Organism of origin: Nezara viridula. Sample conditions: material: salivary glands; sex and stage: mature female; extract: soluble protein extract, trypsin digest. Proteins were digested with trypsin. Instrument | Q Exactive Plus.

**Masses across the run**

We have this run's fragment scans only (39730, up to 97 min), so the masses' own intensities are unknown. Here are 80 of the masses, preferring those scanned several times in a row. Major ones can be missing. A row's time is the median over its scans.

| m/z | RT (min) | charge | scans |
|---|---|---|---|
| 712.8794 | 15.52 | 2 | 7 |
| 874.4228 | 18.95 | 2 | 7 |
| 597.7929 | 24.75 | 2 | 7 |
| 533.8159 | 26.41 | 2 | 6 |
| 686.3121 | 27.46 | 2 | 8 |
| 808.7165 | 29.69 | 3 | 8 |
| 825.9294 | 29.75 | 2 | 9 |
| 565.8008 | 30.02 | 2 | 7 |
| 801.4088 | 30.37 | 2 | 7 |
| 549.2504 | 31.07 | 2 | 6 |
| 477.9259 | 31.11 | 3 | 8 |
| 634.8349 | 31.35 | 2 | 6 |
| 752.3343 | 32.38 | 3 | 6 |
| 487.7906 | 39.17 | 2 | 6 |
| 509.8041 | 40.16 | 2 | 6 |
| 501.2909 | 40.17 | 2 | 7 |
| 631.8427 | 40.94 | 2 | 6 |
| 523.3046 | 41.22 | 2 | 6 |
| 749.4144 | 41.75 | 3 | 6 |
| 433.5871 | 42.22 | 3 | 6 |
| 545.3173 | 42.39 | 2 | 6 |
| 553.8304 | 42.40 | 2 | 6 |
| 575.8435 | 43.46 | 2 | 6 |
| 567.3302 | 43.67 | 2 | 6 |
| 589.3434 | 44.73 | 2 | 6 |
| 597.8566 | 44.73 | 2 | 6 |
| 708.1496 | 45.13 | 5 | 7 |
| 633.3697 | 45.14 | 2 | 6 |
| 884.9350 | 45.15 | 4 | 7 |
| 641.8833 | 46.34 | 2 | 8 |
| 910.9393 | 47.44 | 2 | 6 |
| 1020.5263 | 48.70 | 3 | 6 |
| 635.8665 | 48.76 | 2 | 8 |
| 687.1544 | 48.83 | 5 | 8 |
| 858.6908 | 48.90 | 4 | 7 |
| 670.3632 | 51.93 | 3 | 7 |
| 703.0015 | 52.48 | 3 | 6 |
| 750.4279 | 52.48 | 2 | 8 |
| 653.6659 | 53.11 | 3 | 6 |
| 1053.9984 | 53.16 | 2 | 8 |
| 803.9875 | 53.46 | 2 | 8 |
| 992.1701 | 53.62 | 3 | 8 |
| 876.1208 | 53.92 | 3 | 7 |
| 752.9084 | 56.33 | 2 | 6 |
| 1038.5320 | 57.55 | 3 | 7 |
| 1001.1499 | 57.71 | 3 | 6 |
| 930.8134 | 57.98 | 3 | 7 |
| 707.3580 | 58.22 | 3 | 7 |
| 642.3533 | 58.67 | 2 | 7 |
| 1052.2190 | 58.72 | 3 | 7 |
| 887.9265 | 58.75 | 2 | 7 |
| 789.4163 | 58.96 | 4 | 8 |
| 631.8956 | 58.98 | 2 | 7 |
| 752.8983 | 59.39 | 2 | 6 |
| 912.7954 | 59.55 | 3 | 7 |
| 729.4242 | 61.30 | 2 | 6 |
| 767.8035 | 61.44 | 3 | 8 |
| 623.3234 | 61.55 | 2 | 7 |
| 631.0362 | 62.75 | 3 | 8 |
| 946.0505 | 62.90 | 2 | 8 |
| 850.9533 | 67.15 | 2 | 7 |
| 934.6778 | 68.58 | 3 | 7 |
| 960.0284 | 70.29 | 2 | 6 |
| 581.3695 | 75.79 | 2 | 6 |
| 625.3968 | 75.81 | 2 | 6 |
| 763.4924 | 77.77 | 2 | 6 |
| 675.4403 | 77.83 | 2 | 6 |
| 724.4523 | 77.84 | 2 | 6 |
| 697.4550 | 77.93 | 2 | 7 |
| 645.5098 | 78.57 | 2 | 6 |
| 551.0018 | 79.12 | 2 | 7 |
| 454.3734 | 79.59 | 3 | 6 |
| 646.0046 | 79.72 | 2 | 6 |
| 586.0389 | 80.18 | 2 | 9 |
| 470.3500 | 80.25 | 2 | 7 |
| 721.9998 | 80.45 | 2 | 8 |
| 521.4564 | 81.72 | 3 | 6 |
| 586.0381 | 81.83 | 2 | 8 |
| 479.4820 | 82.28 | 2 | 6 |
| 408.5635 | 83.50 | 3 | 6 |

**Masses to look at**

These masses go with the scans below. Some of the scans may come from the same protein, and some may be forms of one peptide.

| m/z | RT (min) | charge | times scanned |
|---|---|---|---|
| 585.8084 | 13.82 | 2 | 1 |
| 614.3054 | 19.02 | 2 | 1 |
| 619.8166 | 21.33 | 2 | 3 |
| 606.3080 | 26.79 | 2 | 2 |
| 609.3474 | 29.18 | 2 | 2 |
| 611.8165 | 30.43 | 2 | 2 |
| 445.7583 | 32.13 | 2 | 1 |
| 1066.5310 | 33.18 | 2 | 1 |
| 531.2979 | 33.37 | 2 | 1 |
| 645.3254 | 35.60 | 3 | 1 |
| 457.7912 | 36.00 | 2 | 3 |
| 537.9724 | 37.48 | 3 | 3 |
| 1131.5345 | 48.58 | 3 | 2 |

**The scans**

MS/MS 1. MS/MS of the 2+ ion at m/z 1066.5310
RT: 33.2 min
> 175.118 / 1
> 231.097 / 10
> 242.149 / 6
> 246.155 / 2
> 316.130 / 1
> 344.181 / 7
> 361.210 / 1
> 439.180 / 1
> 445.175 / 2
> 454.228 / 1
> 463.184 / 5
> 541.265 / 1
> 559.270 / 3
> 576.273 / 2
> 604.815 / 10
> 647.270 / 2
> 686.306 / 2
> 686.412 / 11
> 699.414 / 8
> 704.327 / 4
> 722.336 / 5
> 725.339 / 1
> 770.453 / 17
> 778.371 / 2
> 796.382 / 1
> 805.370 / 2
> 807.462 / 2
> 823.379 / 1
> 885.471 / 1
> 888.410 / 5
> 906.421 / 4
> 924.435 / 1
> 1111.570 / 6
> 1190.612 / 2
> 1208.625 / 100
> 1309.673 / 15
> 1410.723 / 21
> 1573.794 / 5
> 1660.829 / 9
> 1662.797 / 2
Ions assigned: 175.118 -> y1 +R, 246.155 -> y2 +A, 699.414 -> y7, 770.453 -> y8 +A, 885.471 -> y9 +D, 1111.570 -> y11 +PE, 1208.625 -> y12 +P, 604.815 -> y12^2+, 1309.673 -> y13 +T, 1410.723 -> y14 +T, 1573.794 -> y15 +Y, 1660.829 -> y16 +S, 231.097 -> b2 +TE, 344.181 -> b3 +L, 559.270 -> b5 +QS, 722.336 -> b6 +Y, 823.379 -> b7 +T, 924.435 -> b8 +T, 1190.612 -> y12-18, 454.228 -> b4-18, 541.265 -> b5-18, 704.327 -> b6-18, 805.370 -> b7-18, 906.421 -> b8-18, 242.149 -> int(LQ), 439.180 -> int(PPED)
Top hit: TELQSYTTPPEDAPSGLVAR (99%)

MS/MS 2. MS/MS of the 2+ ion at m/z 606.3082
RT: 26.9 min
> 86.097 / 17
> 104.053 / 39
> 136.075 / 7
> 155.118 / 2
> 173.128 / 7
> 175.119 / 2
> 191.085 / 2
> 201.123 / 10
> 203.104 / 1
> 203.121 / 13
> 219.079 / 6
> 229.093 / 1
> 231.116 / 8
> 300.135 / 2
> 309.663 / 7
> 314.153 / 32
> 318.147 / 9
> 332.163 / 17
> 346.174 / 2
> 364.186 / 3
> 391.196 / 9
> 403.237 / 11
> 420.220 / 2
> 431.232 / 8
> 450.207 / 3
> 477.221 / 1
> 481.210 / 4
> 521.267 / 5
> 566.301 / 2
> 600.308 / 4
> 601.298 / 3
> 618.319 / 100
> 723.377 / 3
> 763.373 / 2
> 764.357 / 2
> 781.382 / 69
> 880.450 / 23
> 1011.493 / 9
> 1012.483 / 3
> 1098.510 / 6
Ions assigned: 175.119 -> y1 +R, 420.220 -> y4 +STG, 521.267 -> y5 +T, 618.319 -> y6 +P, 309.663 -> y6^2+, 781.382 -> y7 +Y, 391.196 -> y7^2+, 880.450 -> y8 +V, 1011.493 -> y9 +M, 201.123 -> b2 +LS, 332.163 -> b3 +M, 431.232 -> b4 +V, 600.308 -> y6-18, 601.298 -> y6-17, 763.373 -> y7-18, 764.357 -> y7-17, 314.153 -> b3-18, 173.128 -> a2, 403.237 -> a4, 191.085 -> int(SM-28), 203.121 -> int(MV-28), 219.079 -> int(SM), 231.116 -> int(MV), 300.135 -> int(SMV-18), 318.147 -> int(SMV), 481.210 -> int(SMVY), 86.097 -> Imm-L/I, 104.053 -> Imm-M, 136.075 -> Imm-Y
Top hit: LSMVYPTSTGR (99%)

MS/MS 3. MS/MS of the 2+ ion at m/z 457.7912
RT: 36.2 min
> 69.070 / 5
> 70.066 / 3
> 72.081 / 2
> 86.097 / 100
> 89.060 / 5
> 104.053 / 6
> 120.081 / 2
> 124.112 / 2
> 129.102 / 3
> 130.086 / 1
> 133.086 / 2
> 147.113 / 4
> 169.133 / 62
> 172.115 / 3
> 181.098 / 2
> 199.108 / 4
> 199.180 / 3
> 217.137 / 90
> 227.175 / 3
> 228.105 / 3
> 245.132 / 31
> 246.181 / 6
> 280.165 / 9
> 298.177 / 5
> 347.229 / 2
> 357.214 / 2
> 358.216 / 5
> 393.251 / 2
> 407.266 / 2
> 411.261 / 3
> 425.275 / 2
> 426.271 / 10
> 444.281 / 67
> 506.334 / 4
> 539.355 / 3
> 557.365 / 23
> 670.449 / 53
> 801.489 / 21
Ions assigned: 147.113 -> y1 +K, 246.181 -> y2 +V, 347.229 -> y3 +T, 444.281 -> y4 +P, 557.365 -> y5 +L, 670.449 -> y6 +I, 801.489 -> y7 +M, 245.132 -> b2 +IM, 358.216 -> b3 +I, 129.102 -> y1-18, 130.086 -> y1-17, 426.271 -> y4-18, 539.355 -> y5-18, 217.137 -> a2, 181.098 -> int(PT-18), 199.108 -> int(PT), 199.180 -> int(IL-28), 227.175 -> int(IL), 280.165 -> int(PTV-18), 298.177 -> int(PTV), 411.261 -> int(LPTV), 425.275 -> int(ILPT), 70.066 -> Imm-P, 72.081 -> Imm-V, 86.097 -> Imm-L/I, 104.053 -> Imm-M
Top hit: IMILPTVK (99%)

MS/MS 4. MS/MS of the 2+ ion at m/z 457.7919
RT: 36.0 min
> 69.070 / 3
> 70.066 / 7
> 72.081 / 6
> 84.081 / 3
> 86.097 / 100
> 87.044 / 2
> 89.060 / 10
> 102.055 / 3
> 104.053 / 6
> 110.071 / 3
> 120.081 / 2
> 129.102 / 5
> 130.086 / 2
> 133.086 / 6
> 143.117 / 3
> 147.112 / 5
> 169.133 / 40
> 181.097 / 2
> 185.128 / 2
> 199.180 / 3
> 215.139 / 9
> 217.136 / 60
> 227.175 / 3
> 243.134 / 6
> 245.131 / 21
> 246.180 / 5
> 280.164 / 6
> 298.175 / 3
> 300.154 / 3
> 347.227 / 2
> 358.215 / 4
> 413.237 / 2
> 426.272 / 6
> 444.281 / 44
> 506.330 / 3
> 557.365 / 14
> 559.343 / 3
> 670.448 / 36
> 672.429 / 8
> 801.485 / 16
The same precursor as scan 3 and at about the same time. Shared peaks include that scan's b3, y1, y2, y3, y4, y5, y6 and y7.
Ions assigned: 147.112 -> y1 +K, 246.180 -> y2 +V, 347.227 -> y3 +T, 444.281 -> y4 +P, 557.365 -> y5 +L, 670.448 -> y6 +I, 801.485 -> y7 +M, 245.131 -> b2 +IM, 358.215 -> b3 +I, 129.102 -> y1-18, 130.086 -> y1-17, 426.272 -> y4-18, 217.136 -> a2, 199.180 -> int(IL-28), 227.175 -> int(IL), 280.164 -> int(PTV-18), 298.175 -> int(PTV), 70.066 -> Imm-P, 72.081 -> Imm-V, 84.081 -> Imm-K-17, 86.097 -> Imm-L/I, 104.053 -> Imm-M
Top hit: IMILPTVK (99%)

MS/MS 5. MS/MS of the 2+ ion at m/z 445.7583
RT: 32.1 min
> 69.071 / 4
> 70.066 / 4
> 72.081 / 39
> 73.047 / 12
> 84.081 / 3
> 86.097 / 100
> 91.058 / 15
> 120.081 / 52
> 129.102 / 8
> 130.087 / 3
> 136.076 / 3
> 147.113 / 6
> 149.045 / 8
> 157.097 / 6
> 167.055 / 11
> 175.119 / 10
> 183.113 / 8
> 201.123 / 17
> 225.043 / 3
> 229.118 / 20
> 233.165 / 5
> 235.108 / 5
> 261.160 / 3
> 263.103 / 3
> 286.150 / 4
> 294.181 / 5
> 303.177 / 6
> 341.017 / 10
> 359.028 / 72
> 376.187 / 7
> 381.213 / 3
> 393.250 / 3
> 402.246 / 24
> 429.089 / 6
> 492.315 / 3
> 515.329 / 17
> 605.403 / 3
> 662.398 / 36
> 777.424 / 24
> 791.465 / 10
Ions assigned: 175.119 -> y1 +R, 303.177 -> y2 +Q, 402.246 -> y3 +V, 515.329 -> y4 +L, 662.398 -> y5 +F, 777.424 -> y6 +D, 229.118 -> b2 +ID, 376.187 -> b3 +F, 286.150 -> y2-17, 201.123 -> a2, 233.165 -> int(FL-28), 235.108 -> int(DF-28), 261.160 -> int(FL), 263.103 -> int(DF), 72.081 -> Imm-V, 86.097 -> Imm-L/I, 120.081 -> Imm-F
Top hit: IDFLVQR (99%)

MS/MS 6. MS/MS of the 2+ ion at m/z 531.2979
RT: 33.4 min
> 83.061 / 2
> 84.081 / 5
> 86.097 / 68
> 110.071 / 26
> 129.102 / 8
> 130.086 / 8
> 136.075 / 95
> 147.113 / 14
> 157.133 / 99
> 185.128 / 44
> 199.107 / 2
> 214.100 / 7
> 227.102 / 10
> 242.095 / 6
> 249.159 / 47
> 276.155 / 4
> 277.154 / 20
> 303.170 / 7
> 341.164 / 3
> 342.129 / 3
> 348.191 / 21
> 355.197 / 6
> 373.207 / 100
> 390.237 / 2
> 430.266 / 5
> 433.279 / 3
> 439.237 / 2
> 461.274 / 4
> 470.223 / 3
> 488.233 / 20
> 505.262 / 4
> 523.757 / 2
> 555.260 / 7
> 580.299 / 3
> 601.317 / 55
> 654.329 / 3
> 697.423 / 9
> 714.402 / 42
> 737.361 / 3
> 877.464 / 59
Ions assigned: 147.113 -> y1 +K, 276.155 -> y2 +E, 373.207 -> y3 +P, 488.233 -> y4 +D, 601.317 -> y5 +I, 714.402 -> y6 +I, 877.464 -> y7 +Y, 439.237 -> y7^2+, 185.128 -> b2 +AL, 348.191 -> b3 +Y, 461.274 -> b4 +I, 129.102 -> y1-18, 130.086 -> y1-17, 355.197 -> y3-18, 470.223 -> y4-18, 157.133 -> a2, 433.279 -> a4, 199.107 -> int(PE-28), 227.102 -> int(PE), 249.159 -> int(LY-28), 277.154 -> int(LY), 342.129 -> int(DPE), 390.237 -> int(LYI), 505.262 -> int(YIID), 84.081 -> Imm-K-17, 86.097 -> Imm-L/I, 136.075 -> Imm-Y
Top hit: ALYIIDPEK (99%)

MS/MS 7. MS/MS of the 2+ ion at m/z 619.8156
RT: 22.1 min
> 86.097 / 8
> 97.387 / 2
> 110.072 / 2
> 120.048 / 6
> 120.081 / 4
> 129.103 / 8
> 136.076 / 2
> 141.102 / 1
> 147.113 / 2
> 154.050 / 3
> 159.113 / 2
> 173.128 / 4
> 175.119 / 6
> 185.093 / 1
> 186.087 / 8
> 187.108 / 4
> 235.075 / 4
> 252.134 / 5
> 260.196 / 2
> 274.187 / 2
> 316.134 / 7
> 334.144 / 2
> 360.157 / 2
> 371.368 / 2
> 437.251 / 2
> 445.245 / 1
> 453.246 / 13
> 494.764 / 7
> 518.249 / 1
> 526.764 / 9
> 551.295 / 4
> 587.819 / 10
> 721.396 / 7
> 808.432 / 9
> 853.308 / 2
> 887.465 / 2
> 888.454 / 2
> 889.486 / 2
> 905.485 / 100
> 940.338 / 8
Ions assigned: 175.119 -> y1 +R, 274.187 -> y2 +V, 437.251 -> y3 +Y, 551.295 -> y4 +N, 721.396 -> y6 +GI, 808.432 -> y7 +S, 905.485 -> y8 +P, 453.246 -> y8^2+, 526.764 -> y9^2+ +M(ox), 187.108 -> b2 +VS, 334.144 -> b3 +M(ox), 887.465 -> y8-18, 888.454 -> y8-17, 494.764 -> y9-64^2+, 518.249 -> y9-17^2+, 316.134 -> b3-18, 159.113 -> a2, 185.093 -> int(PS), 235.075 -> int(SM(ox)), 86.097 -> Imm-L/I, 136.076 -> Imm-Y
Top hit: VSM(ox)PSGINYVR (99%)

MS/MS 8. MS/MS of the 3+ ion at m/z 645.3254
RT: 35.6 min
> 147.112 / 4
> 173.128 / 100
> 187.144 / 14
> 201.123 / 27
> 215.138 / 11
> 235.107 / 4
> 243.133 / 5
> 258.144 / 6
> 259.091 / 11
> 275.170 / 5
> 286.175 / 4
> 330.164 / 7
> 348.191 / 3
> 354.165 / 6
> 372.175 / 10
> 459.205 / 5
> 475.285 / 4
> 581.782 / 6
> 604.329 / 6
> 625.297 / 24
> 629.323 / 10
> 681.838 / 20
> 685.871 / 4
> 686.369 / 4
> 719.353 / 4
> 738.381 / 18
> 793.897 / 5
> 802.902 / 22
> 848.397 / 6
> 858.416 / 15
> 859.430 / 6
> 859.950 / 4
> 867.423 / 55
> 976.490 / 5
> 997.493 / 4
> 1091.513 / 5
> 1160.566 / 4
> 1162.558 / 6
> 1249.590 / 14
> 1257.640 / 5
Ions assigned: 147.112 -> y1 +K, 275.170 -> y2 +Q, 475.285 -> y4 +SL, 604.329 -> y5 +E, 719.353 -> y6 +D, 848.397 -> y7 +E, 976.490 -> y8 +K, 1091.513 -> y9 +D, 1162.558 -> y10 +A, 581.782 -> y10^2+, 1249.590 -> y11 +S, 625.297 -> y11^2+, 681.838 -> y12^2+ +L, 738.381 -> y13^2+ +L, 802.902 -> y14^2+ +E, 867.423 -> y15^2+ +E, 201.123 -> b2 +SL, 330.164 -> b3 +E, 459.205 -> b4 +E, 258.144 -> y2-17, 793.897 -> y14-18^2+, 858.416 -> y15-18^2+, 173.128 -> a2, 215.138 -> int(LE-28), 243.133 -> int(LE), 259.091 -> int(EE), 354.165 -> int(LEE-18), 372.175 -> int(LEE)
Top hit: SLEELLSADKEDESLQK (99%)

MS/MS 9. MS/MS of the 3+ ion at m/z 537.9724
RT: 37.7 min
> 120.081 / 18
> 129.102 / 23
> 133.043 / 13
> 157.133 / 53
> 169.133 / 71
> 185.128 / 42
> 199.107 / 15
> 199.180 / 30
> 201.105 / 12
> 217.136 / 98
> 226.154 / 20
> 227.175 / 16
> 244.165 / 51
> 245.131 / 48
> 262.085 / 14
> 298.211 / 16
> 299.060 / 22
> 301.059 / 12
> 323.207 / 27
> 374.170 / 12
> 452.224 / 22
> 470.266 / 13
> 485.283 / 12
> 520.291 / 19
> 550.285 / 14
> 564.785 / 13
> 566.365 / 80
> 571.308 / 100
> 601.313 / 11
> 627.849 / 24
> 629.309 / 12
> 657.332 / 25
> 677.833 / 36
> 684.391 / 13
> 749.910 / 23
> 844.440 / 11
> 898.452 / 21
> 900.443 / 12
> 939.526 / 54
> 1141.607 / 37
Relative to scan 4, this peptide measures about 697.33 Da heavier. Shared peaks include that scan's b2. Moved by the same mass: that scan's y1 to 844.440 (y7 here), y4 to 1141.607 (y10 here).
Ions assigned: 244.165 -> y2 +PK, 601.313 -> y5 +EDL, 844.440 -> y7 +KD, 1141.607 -> y10 +PTV, 571.308 -> y10^2+, 627.849 -> y11^2+ +L, 684.391 -> y12^2+ +I, 749.910 -> y13^2+ +M, 245.131 -> b2 +IM, 129.102 -> y1-18, 226.154 -> y2-18, 217.136 -> a2
Top hit: IMILPTVKDEDLPK (99%)

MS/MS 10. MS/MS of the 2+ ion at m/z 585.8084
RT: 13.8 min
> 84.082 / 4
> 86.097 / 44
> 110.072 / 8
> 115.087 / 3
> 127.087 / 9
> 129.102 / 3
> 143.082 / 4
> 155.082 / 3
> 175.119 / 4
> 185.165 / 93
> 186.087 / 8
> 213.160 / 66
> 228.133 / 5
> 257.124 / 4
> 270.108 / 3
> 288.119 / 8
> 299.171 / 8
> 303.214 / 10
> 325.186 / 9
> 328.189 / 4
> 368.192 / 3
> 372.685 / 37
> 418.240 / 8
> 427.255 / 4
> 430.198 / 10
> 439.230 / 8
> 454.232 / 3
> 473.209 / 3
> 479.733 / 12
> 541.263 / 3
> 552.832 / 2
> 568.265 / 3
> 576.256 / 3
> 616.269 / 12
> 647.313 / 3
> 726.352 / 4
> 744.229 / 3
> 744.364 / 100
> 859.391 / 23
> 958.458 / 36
Ions assigned: 303.214 -> y2 +RK, 418.240 -> y3 +D, 647.313 -> y5 +ND, 744.364 -> y6 +P, 372.685 -> y6^2+, 859.391 -> y7 +D, 430.198 -> y7^2+, 958.458 -> y8 +V, 479.733 -> y8^2+, 213.160 -> b2 +VI, 427.255 -> b4 +VD, 129.102 -> y1-18, 726.352 -> y6-18, 185.165 -> a2, 328.189 -> int(IVD), 84.082 -> Imm-K-17, 86.097 -> Imm-L/I
Top hit: VIVDPNDDRK (99%)

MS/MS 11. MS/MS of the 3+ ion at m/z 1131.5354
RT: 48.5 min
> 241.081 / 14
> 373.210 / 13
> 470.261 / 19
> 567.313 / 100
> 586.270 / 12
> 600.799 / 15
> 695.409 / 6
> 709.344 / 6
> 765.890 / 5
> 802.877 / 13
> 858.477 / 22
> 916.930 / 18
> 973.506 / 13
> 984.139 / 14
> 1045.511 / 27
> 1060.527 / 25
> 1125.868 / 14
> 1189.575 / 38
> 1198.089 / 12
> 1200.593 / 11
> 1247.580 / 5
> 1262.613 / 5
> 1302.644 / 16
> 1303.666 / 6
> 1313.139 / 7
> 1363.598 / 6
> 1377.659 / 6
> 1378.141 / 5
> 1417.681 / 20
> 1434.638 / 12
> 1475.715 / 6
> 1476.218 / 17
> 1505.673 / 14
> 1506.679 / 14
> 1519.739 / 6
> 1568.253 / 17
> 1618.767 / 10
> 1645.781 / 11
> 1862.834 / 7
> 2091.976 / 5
Ions assigned: 373.210 -> y3 +PEK, 470.261 -> y4 +P, 567.313 -> y5 +P, 695.409 -> y6 +K, 858.477 -> y7 +Y, 973.506 -> y8 +D, 1060.527 -> y9 +S, 1189.575 -> y10 +E, 1302.644 -> y11 +I, 1417.681 -> y12 +D, 709.344 -> y12^2+, 765.890 -> y13^2+ +L, 1645.781 -> y14 +D, 1198.089 -> y21^2+, 1262.613 -> y22^2+ +E, 1313.139 -> y23^2+ +T, 1377.659 -> y24^2+ +E, 1475.715 -> y26^2+ +PV, 1045.511 -> y28^3+ +PS, 1363.598 -> b12, 1434.638 -> b13 +A, 1505.673 -> b14 +A, 1618.767 -> b15 +L, 1862.834 -> b17 +ED, 241.081 -> b2-18, 1125.868 -> prec-17^3+, 1476.218 -> y26^2+ 13C, 1506.679 -> b14 13C
Top hit: (ac)-SEPSPVETEHLDAALEDLDIESDYKPPPEK (99%)

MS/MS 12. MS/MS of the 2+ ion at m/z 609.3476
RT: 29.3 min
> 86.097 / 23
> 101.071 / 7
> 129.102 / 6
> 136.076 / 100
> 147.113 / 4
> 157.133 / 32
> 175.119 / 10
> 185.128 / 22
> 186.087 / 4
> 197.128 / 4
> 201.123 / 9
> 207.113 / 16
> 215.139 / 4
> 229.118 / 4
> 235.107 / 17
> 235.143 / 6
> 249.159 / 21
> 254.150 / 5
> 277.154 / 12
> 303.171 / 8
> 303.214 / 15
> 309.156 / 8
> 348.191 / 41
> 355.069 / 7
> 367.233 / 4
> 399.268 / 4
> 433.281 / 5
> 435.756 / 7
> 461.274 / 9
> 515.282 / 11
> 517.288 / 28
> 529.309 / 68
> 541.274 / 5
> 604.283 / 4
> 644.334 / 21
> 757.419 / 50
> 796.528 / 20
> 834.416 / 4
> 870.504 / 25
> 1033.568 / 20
Against scan 6, this peptide measures about 156.10 Da heavier. Recurring here: scan 6's b2, b3 and b4. Shifted by that mass: scan 6's y1 to 303.214 (y2 here), y3 to 529.309 (y4 here), y4 to 644.334 (y5 here), y5 to 757.419 (y6 here), y6 to 870.504 (y7 here).
Ions assigned: 175.119 -> y1 +R, 303.214 -> y2 +K, 529.309 -> y4 +PE, 644.334 -> y5 +D, 757.419 -> y6 +I, 870.504 -> y7 +I, 435.756 -> y7^2+, 1033.568 -> y8 +Y, 517.288 -> y8^2+, 185.128 -> b2 +AL, 348.191 -> b3 +Y, 461.274 -> b4 +I, 157.133 -> a2, 433.281 -> a4, 201.123 -> int(ID-28), 229.118 -> int(ID), 249.159 -> int(LY-28), 277.154 -> int(LY), 86.097 -> Imm-L/I, 136.076 -> Imm-Y
Top hit: ALYIIDPEKR (99%)

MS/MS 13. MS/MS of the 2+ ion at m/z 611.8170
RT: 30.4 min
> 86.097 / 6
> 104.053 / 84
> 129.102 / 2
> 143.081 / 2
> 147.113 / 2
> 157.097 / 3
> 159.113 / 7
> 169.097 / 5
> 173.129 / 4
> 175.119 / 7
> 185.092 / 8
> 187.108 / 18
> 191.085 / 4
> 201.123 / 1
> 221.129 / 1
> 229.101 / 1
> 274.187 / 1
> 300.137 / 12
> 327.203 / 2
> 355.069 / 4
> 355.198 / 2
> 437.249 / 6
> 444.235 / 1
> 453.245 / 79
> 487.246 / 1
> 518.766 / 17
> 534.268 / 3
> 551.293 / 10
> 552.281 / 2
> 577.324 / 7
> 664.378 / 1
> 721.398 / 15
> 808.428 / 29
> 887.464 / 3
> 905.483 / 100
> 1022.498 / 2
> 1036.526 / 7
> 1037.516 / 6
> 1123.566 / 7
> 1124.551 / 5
Relative to scan 7, this peptide measures about 16.00 Da lighter. Recurring here: scan 7's y1, y2, y3, y4, y6, y7, y8 and y8^2+. Shifted by that mass, divided by the ion's charge: that scan's y9^2+ to 518.766.
Ions assigned: 175.119 -> y1 +R, 274.187 -> y2 +V, 437.249 -> y3 +Y, 551.293 -> y4 +N, 664.378 -> y5 +I, 721.398 -> y6 +G, 808.428 -> y7 +S, 905.483 -> y8 +P, 453.245 -> y8^2+, 1036.526 -> y9 +M, 518.766 -> y9^2+, 1123.566 -> y10 +S, 187.108 -> b2 +VS, 534.268 -> y4-17, 887.464 -> y8-18, 444.235 -> y8-18^2+, 169.097 -> b2-18, 300.137 -> b3-18, 159.113 -> a2, 157.097 -> int(PS-28), 185.092 -> int(PS), 229.101 -> int(MP), 355.198 -> int(PSGI), 86.097 -> Imm-L/I, 104.053 -> Imm-M
Top hit: VSMPSGINYVR (99%)

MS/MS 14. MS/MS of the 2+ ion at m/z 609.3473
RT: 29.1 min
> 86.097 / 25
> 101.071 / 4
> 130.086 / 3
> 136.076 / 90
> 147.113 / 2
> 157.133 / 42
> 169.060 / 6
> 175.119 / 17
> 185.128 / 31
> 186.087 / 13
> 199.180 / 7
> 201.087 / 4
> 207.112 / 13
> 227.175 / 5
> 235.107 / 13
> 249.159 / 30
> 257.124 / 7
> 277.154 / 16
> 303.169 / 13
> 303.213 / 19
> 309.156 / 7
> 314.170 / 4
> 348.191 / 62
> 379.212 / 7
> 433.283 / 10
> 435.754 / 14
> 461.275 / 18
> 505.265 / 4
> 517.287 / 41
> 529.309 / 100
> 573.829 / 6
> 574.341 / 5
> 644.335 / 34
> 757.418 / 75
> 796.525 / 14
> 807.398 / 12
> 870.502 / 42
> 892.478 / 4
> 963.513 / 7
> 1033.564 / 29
Same precursor as scan 12 and at about the same time. The peaks in common include that scan's y2, y4, y5, y6, y7, y7^2+, y8 and y8^2+.
Ions assigned: 175.119 -> y1 +R, 303.213 -> y2 +K, 529.309 -> y4 +PE, 644.335 -> y5 +D, 757.418 -> y6 +I, 379.212 -> y6^2+, 870.502 -> y7 +I, 435.754 -> y7^2+, 1033.564 -> y8 +Y, 517.287 -> y8^2+, 573.829 -> y9^2+ +L, 185.128 -> b2 +AL, 348.191 -> b3 +Y, 461.275 -> b4 +I, 157.133 -> a2, 433.283 -> a4, 199.180 -> int(II-28), 227.175 -> int(II), 249.159 -> int(LY-28), 277.154 -> int(LY), 505.265 -> int(YIID), 86.097 -> Imm-L/I, 136.076 -> Imm-Y
Top hit: ALYIIDPEKR (99%)

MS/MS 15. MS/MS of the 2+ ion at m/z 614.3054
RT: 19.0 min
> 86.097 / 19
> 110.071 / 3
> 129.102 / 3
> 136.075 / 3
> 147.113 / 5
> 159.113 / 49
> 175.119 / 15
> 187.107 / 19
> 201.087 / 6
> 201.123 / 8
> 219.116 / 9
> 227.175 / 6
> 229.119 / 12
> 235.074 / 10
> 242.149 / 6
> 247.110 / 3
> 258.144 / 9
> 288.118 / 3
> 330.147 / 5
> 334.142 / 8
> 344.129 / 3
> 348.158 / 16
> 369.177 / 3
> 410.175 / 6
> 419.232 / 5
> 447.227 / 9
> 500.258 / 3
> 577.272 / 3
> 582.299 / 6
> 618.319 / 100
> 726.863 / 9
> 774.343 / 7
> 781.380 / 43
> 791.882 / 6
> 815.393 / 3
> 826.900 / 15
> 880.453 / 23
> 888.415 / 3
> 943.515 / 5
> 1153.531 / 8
Compared with scan 2, the neutral mass is about 15.99 Da heavier. Recurring here: that scan's b2, y1, y6, y7 and y8. Moved by the same mass: scan 2's b3 to 348.158, b4 to 447.227.
Ions assigned: 175.119 -> y1 +R, 618.319 -> y6, 781.380 -> y7 +Y, 880.453 -> y8 +V, 201.123 -> b2 +LS, 348.158 -> b3 +M(ox), 447.227 -> b4 +V, 330.147 -> b3-18, 419.232 -> a4, 219.116 -> int(M(ox)V-28), 235.074 -> int(SM(ox)), 247.110 -> int(M(ox)V), 334.142 -> int(SM(ox)V), 410.175 -> int(M(ox)VY), 86.097 -> Imm-L/I, 136.075 -> Imm-Y
Top hit: LSM(ox)VYPTSTGR (99%)

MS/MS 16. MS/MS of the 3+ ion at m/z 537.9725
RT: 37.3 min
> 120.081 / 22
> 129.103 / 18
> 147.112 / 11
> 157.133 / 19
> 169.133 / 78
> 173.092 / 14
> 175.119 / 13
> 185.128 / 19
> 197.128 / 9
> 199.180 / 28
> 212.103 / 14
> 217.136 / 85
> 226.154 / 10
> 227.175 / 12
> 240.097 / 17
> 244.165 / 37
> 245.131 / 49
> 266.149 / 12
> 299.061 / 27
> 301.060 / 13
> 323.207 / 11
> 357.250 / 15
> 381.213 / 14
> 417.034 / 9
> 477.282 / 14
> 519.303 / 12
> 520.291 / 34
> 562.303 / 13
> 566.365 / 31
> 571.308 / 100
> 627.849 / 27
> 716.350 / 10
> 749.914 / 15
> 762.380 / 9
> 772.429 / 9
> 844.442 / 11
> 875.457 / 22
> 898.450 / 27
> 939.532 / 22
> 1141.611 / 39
The same precursor as scan 9 and at about the same time. The peaks in common include scan 9's b2, y2, y7, y10, y10^2+, y11^2+ and y13^2+.
Ions assigned: 147.112 -> y1 +K, 244.165 -> y2 +P, 357.250 -> y3 +L, 716.350 -> y6 +DED, 844.442 -> y7 +K, 1141.611 -> y10 +PTV, 571.308 -> y10^2+, 627.849 -> y11^2+ +L, 749.914 -> y13^2+ +MI, 245.131 -> b2 +IM, 129.103 -> y1-18, 226.154 -> y2-18, 562.303 -> b10-17^2+, 217.136 -> a2, 199.180 -> int(IL-28), 227.175 -> int(IL)
Top hit: IMILPTVKDEDLPK (99%)

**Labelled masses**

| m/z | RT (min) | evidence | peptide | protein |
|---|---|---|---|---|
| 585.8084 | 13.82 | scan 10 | VIVDPNDDRK | Rho GDP-dissociation inhibitor 3 (A0A9P0H155) |
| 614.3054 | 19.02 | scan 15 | LSM(ox)VYPTSTGR | 1-Cys peroxiredoxin (A0A9P0HN53) |
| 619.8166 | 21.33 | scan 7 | VSM(ox)PSGINYVR | 1-Cys peroxiredoxin (A0A9P0HN53) |
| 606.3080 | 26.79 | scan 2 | LSMVYPTSTGR | 1-Cys peroxiredoxin (A0A9P0HN53) |
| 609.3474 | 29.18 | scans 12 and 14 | ALYIIDPEKR | 1-Cys peroxiredoxin (A0A9P0HN53) |
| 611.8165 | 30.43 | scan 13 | VSMPSGINYVR | 1-Cys peroxiredoxin (A0A9P0HN53) |
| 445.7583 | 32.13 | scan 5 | IDFLVQR | Rho GDP-dissociation inhibitor 3 (A0A9P0H155) |
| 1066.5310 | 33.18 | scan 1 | TELQSYTTPPEDAPSGLVAR | Rho GDP-dissociation inhibitor 3 (A0A9P0H155) |
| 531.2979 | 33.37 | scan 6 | ALYIIDPEK | 1-Cys peroxiredoxin (A0A9P0HN53) |
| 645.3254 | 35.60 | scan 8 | SLEELLSADKEDESLQK | Rho GDP-dissociation inhibitor 3 (A0A9P0H155) |
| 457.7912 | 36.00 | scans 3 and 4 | IMILPTVK | 1-Cys peroxiredoxin (A0A9P0HN53) |
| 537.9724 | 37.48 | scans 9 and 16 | IMILPTVKDEDLPK | 1-Cys peroxiredoxin (A0A9P0HN53) |
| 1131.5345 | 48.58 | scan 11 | (ac)-SEPSPVETEHLDAALEDLDIESDYKPPPEK | Rho GDP-dissociation inhibitor 3 (A0A9P0H155) |

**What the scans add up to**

- Scans 1, 5, 8, 10 and 11: 5 peptides of Rho GDP-dissociation inhibitor 3 (NEZAVI_LOCUS2117, A0A9P0H155). These scans cover residues 2-48, 62-71, 115-121 and 154-173 of its 205 residues.
- Scans 2, 3, 4, 6, 7, 9, 12, 13, 14, 15 and 16: 6 peptides of 1-Cys peroxiredoxin (NEZAVI_LOCUS12869, A0A9P0HN53). These scans cover residues 98-107, 110-120, 153-166 and 175-185 of its 190 residues.